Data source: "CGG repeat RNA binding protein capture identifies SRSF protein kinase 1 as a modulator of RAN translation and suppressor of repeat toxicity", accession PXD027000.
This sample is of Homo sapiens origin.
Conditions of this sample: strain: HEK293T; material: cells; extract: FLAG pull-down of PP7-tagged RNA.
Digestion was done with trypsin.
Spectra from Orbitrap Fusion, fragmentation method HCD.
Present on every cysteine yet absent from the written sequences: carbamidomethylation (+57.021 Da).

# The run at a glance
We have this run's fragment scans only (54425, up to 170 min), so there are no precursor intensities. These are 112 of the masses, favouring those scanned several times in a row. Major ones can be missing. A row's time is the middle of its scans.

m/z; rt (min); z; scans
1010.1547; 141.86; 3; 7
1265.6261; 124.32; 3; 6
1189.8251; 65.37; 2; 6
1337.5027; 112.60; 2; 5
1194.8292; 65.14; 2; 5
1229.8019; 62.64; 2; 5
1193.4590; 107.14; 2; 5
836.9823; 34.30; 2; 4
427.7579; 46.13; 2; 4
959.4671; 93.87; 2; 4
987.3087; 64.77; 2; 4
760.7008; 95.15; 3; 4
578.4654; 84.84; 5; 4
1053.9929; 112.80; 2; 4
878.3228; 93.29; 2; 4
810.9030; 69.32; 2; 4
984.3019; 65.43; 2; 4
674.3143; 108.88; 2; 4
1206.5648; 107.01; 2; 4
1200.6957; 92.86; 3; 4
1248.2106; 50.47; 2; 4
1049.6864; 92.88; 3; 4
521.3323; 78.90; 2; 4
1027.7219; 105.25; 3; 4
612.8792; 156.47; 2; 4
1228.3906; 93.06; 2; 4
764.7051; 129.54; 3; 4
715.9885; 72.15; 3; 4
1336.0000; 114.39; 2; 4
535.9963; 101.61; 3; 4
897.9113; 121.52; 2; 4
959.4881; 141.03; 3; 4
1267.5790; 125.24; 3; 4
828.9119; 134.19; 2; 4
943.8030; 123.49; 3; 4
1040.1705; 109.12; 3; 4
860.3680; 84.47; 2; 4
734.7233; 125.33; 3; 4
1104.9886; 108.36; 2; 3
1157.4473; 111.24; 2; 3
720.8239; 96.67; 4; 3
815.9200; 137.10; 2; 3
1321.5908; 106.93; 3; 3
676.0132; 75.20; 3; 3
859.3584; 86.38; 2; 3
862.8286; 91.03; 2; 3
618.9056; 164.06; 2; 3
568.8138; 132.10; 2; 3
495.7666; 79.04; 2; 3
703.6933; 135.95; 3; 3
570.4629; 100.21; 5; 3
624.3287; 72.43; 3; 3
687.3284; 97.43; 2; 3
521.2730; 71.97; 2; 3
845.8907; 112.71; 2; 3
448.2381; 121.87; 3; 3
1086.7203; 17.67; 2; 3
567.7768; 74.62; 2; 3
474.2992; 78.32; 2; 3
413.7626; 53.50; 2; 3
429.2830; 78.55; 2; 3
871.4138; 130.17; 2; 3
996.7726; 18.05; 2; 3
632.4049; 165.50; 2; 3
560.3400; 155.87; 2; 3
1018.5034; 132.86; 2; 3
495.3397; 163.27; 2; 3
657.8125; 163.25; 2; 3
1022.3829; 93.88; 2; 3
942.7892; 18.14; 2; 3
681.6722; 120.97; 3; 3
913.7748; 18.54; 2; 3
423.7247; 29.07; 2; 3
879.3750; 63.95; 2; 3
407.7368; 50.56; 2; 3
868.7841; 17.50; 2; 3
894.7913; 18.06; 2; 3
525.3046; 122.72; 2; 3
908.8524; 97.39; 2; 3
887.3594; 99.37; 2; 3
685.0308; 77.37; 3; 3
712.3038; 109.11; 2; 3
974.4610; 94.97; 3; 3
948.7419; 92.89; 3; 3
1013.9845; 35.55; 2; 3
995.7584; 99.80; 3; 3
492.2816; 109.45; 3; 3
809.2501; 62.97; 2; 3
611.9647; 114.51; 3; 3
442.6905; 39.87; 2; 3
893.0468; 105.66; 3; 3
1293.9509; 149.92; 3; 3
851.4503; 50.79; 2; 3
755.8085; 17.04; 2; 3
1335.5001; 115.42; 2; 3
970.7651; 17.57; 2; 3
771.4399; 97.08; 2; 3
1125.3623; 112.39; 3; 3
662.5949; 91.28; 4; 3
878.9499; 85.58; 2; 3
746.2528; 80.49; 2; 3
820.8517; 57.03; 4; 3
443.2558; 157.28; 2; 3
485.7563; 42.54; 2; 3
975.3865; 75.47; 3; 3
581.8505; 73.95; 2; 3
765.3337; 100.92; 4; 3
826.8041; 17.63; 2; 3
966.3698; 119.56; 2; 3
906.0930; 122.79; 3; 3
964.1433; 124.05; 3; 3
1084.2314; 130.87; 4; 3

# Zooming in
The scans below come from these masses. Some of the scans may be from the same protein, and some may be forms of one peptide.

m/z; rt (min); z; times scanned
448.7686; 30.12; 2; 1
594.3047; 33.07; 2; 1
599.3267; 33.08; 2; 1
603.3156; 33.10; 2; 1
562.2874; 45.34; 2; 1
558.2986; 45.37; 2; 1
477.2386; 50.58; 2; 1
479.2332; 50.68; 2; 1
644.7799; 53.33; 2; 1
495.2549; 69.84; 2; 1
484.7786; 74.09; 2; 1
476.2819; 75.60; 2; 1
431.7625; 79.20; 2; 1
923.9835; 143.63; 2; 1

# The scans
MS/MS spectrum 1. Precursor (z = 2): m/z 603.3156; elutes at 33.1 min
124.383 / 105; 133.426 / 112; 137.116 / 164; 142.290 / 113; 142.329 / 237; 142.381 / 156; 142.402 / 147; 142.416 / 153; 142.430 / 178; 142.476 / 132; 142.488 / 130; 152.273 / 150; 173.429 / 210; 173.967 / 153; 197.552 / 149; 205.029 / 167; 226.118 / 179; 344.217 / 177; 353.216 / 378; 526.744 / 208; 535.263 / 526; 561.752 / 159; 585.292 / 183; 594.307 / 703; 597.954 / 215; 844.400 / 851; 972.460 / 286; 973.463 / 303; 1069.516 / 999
Call: K[+8.0142]PQSSSTEPAR[+10.0083] (prob. 85%)
Source protein: Hepatoma-derived growth factor-related protein 2 (HDGFL2, Q7Z4V5)
Explained peaks: {"353.216": "y3", "844.400": "y8", "972.460": "y9", "1069.516": "y10", "535.263": "y10++", "526.744": "y10-NH3++", "344.217": "b3-H2O", "594.307": "p-H2O++", "226.118": "internal-PQ", "973.463": "y9 13C"}

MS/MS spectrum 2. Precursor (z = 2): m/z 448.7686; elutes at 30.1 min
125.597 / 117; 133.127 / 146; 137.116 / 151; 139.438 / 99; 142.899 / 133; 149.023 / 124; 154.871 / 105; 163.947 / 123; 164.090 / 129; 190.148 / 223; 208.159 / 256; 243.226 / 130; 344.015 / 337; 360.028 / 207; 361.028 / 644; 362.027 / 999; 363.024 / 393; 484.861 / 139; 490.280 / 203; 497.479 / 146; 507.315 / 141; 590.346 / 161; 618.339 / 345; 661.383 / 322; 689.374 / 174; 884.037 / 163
Call: R[+6.0201]QAQQAGK[+4.0251] (prob. 60%)
Source protein: Enhancer of rudimentary homolog (ERH, P84090), if the peptide is right
Explained peaks: {"208.159": "y2", "490.280": "b4", "618.339": "b5", "689.374": "b6", "133.127": "y1-H2O", "190.148": "y2-H2O", "590.346": "a5", "661.383": "a6"}

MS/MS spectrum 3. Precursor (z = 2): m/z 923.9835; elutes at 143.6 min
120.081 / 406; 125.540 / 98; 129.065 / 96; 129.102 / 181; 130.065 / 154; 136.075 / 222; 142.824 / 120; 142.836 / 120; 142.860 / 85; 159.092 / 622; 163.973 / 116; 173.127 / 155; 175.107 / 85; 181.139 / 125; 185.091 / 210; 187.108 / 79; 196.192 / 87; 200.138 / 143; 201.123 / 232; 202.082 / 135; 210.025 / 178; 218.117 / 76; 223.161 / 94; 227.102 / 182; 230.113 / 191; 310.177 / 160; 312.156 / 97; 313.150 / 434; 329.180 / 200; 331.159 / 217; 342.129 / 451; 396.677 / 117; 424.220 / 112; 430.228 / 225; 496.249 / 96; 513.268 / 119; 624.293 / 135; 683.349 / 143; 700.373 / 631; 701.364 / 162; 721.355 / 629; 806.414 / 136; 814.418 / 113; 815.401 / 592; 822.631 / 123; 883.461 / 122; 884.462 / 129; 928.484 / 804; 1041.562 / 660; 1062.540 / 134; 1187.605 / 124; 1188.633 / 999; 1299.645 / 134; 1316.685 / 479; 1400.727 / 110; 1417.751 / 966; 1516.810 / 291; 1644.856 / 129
Call: TTQVTQFILDNYIER[+6.0201] (prob. 99%)
Source protein: ATP-dependent DNA/RNA helicase DHX36 (DHX36, Q9H2U1)
Explained peaks: {"181.139": "y1", "310.177": "y2", "700.373": "y5", "815.401": "y6", "928.484": "y7", "1041.562": "y8", "1188.633": "y9", "1316.685": "y10", "1417.751": "y11", "1516.810": "y12", "1644.856": "y13", "331.159": "b3", "430.228": "b4", "806.414": "b7", "683.349": "y5-NH3", "1299.645": "y10-NH3", "1400.727": "y11-NH3", "814.418": "y13-NH3++", "185.091": "b2-H2O", "313.150": "b3-H2O", "513.268": "b5-H2O", "175.107": "a2", "173.127": "internal-VT-CO", "201.123": "internal-VT", "230.113": "internal-TQ", "329.180": "internal-TQV", "120.081": "immonium F", "136.075": "immonium Y"}

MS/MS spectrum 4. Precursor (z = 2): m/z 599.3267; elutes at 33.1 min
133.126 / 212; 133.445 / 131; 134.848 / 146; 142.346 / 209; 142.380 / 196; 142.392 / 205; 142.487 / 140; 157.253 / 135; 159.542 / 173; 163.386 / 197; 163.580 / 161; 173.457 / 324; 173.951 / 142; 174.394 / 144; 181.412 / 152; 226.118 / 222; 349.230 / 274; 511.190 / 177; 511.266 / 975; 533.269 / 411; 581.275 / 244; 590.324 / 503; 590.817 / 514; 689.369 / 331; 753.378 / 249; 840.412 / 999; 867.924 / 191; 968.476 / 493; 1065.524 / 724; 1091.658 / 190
Call: K[+4.0251]PQSSSTEPAR[+6.0201] (prob. 99%)
Source protein: Hepatoma-derived growth factor-related protein 2 (HDGFL2, Q7Z4V5)
Explained peaks: {"349.230": "y3", "753.378": "y7", "840.412": "y8", "968.476": "y9", "1065.524": "y10", "533.269": "y10++", "590.324": "p-H2O++", "590.817": "p-NH3++", "226.118": "internal-PQ"}

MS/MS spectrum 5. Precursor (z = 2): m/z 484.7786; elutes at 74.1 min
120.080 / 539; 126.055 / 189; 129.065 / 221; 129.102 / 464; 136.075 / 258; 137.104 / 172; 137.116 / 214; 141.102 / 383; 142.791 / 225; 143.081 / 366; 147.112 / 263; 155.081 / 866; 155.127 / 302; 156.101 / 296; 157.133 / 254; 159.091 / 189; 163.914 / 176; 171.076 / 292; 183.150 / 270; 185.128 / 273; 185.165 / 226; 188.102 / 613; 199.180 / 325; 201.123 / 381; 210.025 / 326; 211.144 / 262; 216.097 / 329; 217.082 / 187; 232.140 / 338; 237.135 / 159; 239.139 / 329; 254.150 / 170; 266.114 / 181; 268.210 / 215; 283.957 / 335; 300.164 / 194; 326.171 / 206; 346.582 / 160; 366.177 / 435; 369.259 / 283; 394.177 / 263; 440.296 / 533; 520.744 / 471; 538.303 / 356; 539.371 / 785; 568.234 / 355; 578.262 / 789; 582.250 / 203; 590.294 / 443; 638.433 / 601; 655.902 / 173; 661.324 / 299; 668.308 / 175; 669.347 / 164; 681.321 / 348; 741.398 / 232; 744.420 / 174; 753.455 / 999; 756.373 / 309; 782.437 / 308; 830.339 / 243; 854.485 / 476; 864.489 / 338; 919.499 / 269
Call: NTDVVATLK[+8.0142] (prob. 99%)
Source protein: Hepatoma-derived growth factor-related protein 2 (HDGFL2, Q7Z4V5)
Explained peaks: {"155.127": "y1", "268.210": "y2", "369.259": "y3", "440.296": "y4", "638.433": "y6", "753.455": "y7", "216.097": "b2", "137.116": "y1-H2O", "188.102": "a2"}

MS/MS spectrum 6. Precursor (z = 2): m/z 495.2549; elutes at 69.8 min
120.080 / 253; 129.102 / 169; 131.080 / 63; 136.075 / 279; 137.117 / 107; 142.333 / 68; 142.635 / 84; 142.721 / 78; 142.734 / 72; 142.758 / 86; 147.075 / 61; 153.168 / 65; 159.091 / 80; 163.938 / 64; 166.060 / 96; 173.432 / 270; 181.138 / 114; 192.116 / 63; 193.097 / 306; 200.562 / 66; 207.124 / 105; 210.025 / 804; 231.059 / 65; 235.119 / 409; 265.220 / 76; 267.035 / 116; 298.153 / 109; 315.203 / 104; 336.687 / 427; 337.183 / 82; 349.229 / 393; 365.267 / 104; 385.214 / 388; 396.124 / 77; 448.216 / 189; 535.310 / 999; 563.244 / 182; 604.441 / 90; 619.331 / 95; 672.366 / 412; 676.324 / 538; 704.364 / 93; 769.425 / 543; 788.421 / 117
Call: GYPHWPAR[+6.0201] (prob. 99%)
Source protein: Hepatoma-derived growth factor-related protein 2 (HDGFL2, Q7Z4V5) (or a close relative)
Explained peaks: {"181.138": "y1", "349.229": "y3", "535.310": "y4", "672.366": "y5", "336.687": "y5++", "769.425": "y6", "385.214": "y6++", "193.097": "a2", "207.124": "internal-PH-CO", "235.119": "internal-PH", "136.075": "immonium Y", "159.091": "immonium W"}

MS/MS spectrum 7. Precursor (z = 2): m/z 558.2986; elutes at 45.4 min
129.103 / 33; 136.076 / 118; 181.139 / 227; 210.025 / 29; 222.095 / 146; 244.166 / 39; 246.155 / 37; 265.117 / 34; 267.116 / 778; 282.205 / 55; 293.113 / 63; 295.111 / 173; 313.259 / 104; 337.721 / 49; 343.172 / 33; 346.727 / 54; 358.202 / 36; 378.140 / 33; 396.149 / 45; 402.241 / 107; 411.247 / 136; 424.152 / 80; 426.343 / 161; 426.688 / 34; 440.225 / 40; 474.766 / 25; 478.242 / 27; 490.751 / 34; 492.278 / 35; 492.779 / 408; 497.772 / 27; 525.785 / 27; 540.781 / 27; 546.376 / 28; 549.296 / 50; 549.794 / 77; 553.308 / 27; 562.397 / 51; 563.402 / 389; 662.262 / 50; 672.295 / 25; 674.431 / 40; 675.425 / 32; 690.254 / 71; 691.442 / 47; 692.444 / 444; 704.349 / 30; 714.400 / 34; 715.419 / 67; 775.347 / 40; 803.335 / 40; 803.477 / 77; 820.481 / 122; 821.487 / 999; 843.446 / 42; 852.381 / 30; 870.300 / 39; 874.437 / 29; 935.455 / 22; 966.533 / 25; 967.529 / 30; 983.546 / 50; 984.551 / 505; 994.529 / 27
Call: MYEEHLK[+4.0251]R[+6.0201] (prob. 99%)
Source protein: Enhancer of rudimentary homolog (ERH, P84090)
Explained peaks: {"181.139": "y1", "313.259": "y2", "426.343": "y3", "563.402": "y4", "282.205": "y4++", "692.444": "y5", "346.727": "y5++", "821.487": "y6", "411.247": "y6++", "984.551": "y7", "492.779": "y7++", "295.111": "b2", "424.152": "b3", "690.254": "b5", "803.335": "b6", "935.455": "b7", "546.376": "y4-NH3", "674.431": "y5-H2O", "337.721": "y5-H2O++", "803.477": "y6-H2O", "402.241": "y6-H2O++", "966.533": "y7-H2O", "967.529": "y7-NH3", "267.116": "a2", "662.262": "a5", "775.347": "a6", "549.296": "p-H2O++", "265.117": "internal-YE-CO", "293.113": "internal-YE", "378.140": "internal-EEH-H2O", "396.149": "internal-EEH", "136.076": "immonium Y"}

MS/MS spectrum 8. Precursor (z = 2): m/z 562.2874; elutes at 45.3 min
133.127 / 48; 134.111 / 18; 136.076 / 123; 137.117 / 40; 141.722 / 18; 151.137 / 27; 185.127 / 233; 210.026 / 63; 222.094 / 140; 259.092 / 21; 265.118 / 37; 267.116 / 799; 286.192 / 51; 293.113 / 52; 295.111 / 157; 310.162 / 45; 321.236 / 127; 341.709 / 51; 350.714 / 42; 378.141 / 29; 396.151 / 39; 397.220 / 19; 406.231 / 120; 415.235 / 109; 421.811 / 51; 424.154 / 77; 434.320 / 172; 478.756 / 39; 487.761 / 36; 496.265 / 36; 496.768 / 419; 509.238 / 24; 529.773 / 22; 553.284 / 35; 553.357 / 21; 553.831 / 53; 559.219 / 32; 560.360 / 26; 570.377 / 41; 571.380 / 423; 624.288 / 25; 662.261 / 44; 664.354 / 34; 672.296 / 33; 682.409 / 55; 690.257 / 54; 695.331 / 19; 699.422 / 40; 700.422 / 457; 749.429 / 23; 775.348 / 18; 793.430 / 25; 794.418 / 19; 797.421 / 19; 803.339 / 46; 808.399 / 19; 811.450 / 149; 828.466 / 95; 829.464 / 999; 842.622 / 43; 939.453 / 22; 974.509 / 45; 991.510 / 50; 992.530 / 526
Compared with scan 7, this peptide measures about 7.98 Da heavier. Shared peaks include scan 7's b2, b3, b5 and b6. Shifted by that mass, divided by the ion's charge: scan 7's y2 to 321.236, y3 to 434.320, y4 to 571.380, y4++ to 286.192, y5 to 700.422.
Call: MYEEHLK[+8.0142]R[+10.0083] (prob. 99%)
Source protein: Enhancer of rudimentary homolog (ERH, P84090)
Explained peaks: {"185.127": "y1", "321.236": "y2", "434.320": "y3", "571.380": "y4", "286.192": "y4++", "700.422": "y5", "350.714": "y5++", "829.464": "y6", "415.235": "y6++", "992.530": "y7", "496.768": "y7++", "295.111": "b2", "424.154": "b3", "690.257": "b5", "803.339": "b6", "939.453": "b7", "682.409": "y5-H2O", "341.709": "y5-H2O++", "811.450": "y6-H2O", "406.231": "y6-H2O++", "974.509": "y7-H2O", "487.761": "y7-H2O++", "267.116": "a2", "662.261": "a5", "775.348": "a6", "553.284": "p-H2O++", "259.092": "internal-EE", "265.118": "internal-YE-CO", "293.113": "internal-YE", "378.141": "internal-EEH-H2O", "396.151": "internal-EEH", "509.238": "internal-EEHL", "559.219": "internal-YEEH", "136.076": "immonium Y"}

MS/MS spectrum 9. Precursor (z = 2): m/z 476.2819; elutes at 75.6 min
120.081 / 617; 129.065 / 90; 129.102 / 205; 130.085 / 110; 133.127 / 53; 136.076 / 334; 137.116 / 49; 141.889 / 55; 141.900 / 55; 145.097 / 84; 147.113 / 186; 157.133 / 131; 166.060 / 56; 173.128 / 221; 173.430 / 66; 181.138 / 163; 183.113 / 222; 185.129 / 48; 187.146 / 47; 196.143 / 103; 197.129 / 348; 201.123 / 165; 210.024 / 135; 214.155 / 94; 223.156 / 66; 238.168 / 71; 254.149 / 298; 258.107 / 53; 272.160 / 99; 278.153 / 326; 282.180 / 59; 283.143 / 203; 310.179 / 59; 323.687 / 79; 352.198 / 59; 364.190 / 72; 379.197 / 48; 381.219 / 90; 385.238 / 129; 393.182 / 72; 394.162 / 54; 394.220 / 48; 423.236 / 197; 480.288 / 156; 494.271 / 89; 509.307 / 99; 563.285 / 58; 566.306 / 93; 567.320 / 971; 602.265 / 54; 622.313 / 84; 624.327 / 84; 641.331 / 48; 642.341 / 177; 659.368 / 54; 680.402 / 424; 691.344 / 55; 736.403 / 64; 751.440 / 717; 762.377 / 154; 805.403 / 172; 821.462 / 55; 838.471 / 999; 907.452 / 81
Call: ISAISVAER[+6.0201] (prob. 99%)
Source protein: ATP-dependent DNA/RNA helicase DHX36 (DHX36, Q9H2U1) (or a close relative)
Explained peaks: {"181.138": "y1", "310.179": "y2", "381.219": "y3", "480.288": "y4", "567.320": "y5", "680.402": "y6", "751.440": "y7", "838.471": "y8", "201.123": "b2", "272.160": "b3", "364.190": "y3-NH3", "183.113": "b2-H2O", "254.149": "b3-H2O", "173.128": "a2", "157.133": "internal-AI-CO", "185.129": "internal-AI"}

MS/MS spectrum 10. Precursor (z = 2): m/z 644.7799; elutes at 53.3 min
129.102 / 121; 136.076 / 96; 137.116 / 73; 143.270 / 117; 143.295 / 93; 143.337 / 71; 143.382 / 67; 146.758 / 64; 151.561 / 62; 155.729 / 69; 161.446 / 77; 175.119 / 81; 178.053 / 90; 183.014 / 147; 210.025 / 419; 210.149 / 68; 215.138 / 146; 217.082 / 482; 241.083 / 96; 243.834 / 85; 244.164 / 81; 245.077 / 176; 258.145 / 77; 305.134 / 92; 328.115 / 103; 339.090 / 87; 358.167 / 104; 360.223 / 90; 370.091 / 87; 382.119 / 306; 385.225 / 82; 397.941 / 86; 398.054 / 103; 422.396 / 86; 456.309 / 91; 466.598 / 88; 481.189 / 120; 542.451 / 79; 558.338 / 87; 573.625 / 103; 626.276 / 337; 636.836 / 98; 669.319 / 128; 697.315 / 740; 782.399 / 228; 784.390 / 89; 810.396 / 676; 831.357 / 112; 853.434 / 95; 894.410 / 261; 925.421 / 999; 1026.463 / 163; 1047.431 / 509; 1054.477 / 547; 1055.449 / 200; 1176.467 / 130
Call: AR[+10.0083]GDSEALDEES (prob. 70%)
Source protein: Hepatoma-derived growth factor-related protein 2 (HDGFL2, Q7Z4V5), if the peptide is right
Explained peaks: {"626.276": "b6", "697.315": "b7", "810.396": "b8", "925.421": "b9", "1054.477": "b10", "217.082": "y2-H2O", "305.134": "b6-NH3++", "669.319": "a7", "782.399": "a8"}

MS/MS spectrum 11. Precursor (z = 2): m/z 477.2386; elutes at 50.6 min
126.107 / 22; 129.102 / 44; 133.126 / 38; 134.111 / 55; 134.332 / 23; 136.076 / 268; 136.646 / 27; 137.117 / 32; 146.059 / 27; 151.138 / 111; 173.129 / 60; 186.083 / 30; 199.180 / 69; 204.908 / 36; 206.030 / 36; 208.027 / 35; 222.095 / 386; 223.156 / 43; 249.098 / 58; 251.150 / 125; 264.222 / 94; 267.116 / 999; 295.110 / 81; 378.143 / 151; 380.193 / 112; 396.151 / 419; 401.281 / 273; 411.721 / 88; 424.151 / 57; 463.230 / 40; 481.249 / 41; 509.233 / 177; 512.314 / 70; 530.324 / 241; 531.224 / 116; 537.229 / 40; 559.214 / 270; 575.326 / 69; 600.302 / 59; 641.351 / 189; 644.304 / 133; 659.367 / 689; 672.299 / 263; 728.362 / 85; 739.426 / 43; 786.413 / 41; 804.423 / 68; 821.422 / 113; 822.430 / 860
Relative to scan 7, the neutral mass is about 162.12 Da lighter. The peaks in common include scan 7's b2 and b3. Moved by the same mass: scan 7's y2 to 151.138 (y1 here), y3 to 264.222 (y2 here), y4 to 401.281 (y3 here), y5 to 530.324 (y4 here), y6 to 659.367 (y5 here).
Call: MYEEHLK[+4.0251] (prob. 99%)
Source protein: Enhancer of rudimentary homolog (ERH, P84090)
Explained peaks: {"151.138": "y1", "264.222": "y2", "401.281": "y3", "530.324": "y4", "659.367": "y5", "822.430": "y6", "411.721": "y6++", "295.110": "b2", "424.151": "b3", "133.126": "y1-H2O", "134.111": "y1-NH3", "512.314": "y4-H2O", "641.351": "y5-H2O", "804.423": "y6-H2O", "267.116": "a2", "223.156": "internal-HL-CO", "251.150": "internal-HL", "378.143": "internal-EEH-H2O", "380.193": "internal-EHL", "396.151": "internal-EEH", "509.233": "internal-EEHL", "559.214": "internal-YEEH", "136.076": "immonium Y"}

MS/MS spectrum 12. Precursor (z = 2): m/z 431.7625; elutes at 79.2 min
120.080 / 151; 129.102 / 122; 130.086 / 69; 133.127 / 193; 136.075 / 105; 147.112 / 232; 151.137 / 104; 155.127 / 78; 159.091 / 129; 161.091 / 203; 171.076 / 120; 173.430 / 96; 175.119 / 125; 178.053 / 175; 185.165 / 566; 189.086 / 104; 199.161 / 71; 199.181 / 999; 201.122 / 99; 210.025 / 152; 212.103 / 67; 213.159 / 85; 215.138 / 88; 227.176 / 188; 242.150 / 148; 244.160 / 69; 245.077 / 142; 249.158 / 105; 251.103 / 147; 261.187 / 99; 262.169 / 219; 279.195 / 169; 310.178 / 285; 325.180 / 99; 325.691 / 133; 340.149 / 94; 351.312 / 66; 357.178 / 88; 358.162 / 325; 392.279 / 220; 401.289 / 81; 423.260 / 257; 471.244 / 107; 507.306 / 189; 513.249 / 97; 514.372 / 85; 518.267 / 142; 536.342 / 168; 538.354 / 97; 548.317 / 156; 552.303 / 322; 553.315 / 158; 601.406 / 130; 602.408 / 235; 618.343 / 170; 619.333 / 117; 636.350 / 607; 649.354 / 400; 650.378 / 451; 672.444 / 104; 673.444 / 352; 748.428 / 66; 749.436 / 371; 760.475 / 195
Call: LLEDLQK[+4.0251] (prob. 98%)
Source protein: ATP-dependent DNA/RNA helicase DHX36 (DHX36, Q9H2U1) (or a close relative)
Explained peaks: {"151.137": "y1", "279.195": "y2", "392.279": "y3", "507.306": "y4", "636.350": "y5", "749.436": "y6", "227.176": "b2", "471.244": "b4", "133.127": "y1-H2O", "261.187": "y2-H2O", "262.169": "y2-NH3", "618.343": "y5-H2O", "199.181": "a2", "340.149": "internal-LED-H2O", "357.178": "internal-DLQ", "358.162": "internal-LED"}

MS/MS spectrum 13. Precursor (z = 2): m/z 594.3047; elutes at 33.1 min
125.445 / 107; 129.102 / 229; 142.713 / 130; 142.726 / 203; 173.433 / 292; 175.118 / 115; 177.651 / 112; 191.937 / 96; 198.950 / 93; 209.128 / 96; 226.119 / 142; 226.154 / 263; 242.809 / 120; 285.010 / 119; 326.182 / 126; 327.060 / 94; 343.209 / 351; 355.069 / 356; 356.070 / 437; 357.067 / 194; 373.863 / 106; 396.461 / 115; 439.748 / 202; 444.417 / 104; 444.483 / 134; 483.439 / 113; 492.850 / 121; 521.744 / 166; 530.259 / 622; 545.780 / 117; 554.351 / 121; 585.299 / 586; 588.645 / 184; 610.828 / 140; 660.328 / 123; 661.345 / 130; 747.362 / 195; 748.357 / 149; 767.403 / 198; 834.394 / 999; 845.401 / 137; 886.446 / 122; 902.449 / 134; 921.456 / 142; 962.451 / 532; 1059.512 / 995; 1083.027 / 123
Call: KPQSSSTEPAR (prob. 99%)
Source protein: Hepatoma-derived growth factor-related protein 2 (HDGFL2, Q7Z4V5)
Explained peaks: {"175.118": "y1", "343.209": "y3", "660.328": "y6", "747.362": "y7", "834.394": "y8", "962.451": "y9", "1059.512": "y10", "530.259": "y10++", "226.154": "b2", "845.401": "b8", "326.182": "y3-NH3", "521.744": "y10-NH3++", "209.128": "b2-NH3", "585.299": "p-H2O++", "226.119": "internal-PQ"}

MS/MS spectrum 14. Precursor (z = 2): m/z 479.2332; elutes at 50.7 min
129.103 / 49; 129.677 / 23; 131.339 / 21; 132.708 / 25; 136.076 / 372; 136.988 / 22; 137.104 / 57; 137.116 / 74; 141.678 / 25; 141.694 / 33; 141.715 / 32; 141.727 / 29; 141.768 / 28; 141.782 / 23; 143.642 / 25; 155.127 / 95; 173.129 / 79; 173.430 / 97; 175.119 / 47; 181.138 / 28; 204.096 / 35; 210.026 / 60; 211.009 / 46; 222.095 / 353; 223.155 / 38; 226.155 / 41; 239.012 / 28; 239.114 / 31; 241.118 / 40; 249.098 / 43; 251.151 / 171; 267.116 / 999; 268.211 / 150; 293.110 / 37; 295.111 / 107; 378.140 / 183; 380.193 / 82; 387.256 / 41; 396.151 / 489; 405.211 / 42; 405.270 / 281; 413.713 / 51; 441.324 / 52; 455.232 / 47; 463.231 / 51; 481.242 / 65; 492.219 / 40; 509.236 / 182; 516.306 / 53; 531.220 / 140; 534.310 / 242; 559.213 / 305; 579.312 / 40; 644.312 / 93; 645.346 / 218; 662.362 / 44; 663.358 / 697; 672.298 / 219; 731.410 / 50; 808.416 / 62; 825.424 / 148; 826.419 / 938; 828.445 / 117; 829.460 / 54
Against scan 11, this peptide measures about 3.99 Da heavier. Shared peaks include scan 11's b2. Moved by the same mass: scan 11's y1 to 155.127, y2 to 268.211, y3 to 405.270, y4 to 534.310, y5 to 663.358.
Call: MYEEHLK[+8.0142] (prob. 99%)
Source protein: Enhancer of rudimentary homolog (ERH, P84090)
Explained peaks: {"155.127": "y1", "268.211": "y2", "405.270": "y3", "534.310": "y4", "663.358": "y5", "826.419": "y6", "413.713": "y6++", "295.111": "b2", "137.116": "y1-H2O", "387.256": "y3-H2O", "516.306": "y4-H2O", "645.346": "y5-H2O", "808.416": "y6-H2O", "267.116": "a2", "223.155": "internal-HL-CO", "251.151": "internal-HL", "378.140": "internal-EEH-H2O", "380.193": "internal-EHL", "396.151": "internal-EEH", "509.236": "internal-EEHL", "559.213": "internal-YEEH", "136.076": "immonium Y"}

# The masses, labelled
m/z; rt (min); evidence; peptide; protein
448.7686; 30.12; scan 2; R[+6.0201]QAQQAGK[+4.0251] (uncertain); ERH, if the peptide is right
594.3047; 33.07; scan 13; KPQSSSTEPAR; HDGFL2
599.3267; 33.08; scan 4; K[+4.0251]PQSSSTEPAR[+6.0201]; HDGFL2
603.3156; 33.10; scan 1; K[+8.0142]PQSSSTEPAR[+10.0083]; HDGFL2
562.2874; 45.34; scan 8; MYEEHLK[+8.0142]R[+10.0083]; ERH
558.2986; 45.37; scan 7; MYEEHLK[+4.0251]R[+6.0201]; ERH
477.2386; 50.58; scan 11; MYEEHLK[+4.0251]; ERH
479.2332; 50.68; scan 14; MYEEHLK[+8.0142]; ERH
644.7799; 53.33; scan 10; AR[+10.0083]GDSEALDEES (uncertain); HDGFL2, if the peptide is right
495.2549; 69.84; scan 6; GYPHWPAR[+6.0201]; HDGFL2 (or a close relative)
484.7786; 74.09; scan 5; NTDVVATLK[+8.0142]; HDGFL2
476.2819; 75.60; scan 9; ISAISVAER[+6.0201]; DHX36 (or a close relative)
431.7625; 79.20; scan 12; LLEDLQK[+4.0251]; DHX36 (or a close relative)
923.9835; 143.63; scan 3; TTQVTQFILDNYIER[+6.0201]; DHX36

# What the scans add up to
- Scans 1, 4, 5, 6 and 13: 3 peptides of Hepatoma-derived growth factor-related protein 2 (HDGFL2, Q7Z4V5). These scans cover residues 17-24, 415-425 and 516-524 of its 671 residues. 1 of the peptides could also come from a close relative. Scan 10 may belong here too.
- Scans 3, 9 and 12: 3 peptides of ATP-dependent DNA/RNA helicase DHX36 (DHX36, Q9H2U1). These scans cover residues 184-190, 237-251 and 267-275 of its 1008 residues. 2 of the peptides could also come from a close relative.
- Scans 7, 8, 11 and 14: 2 peptides of Enhancer of rudimentary homolog (ERH, P84090). These scans cover residues 35-42 of its 104 residues. Scan 2 may belong here too.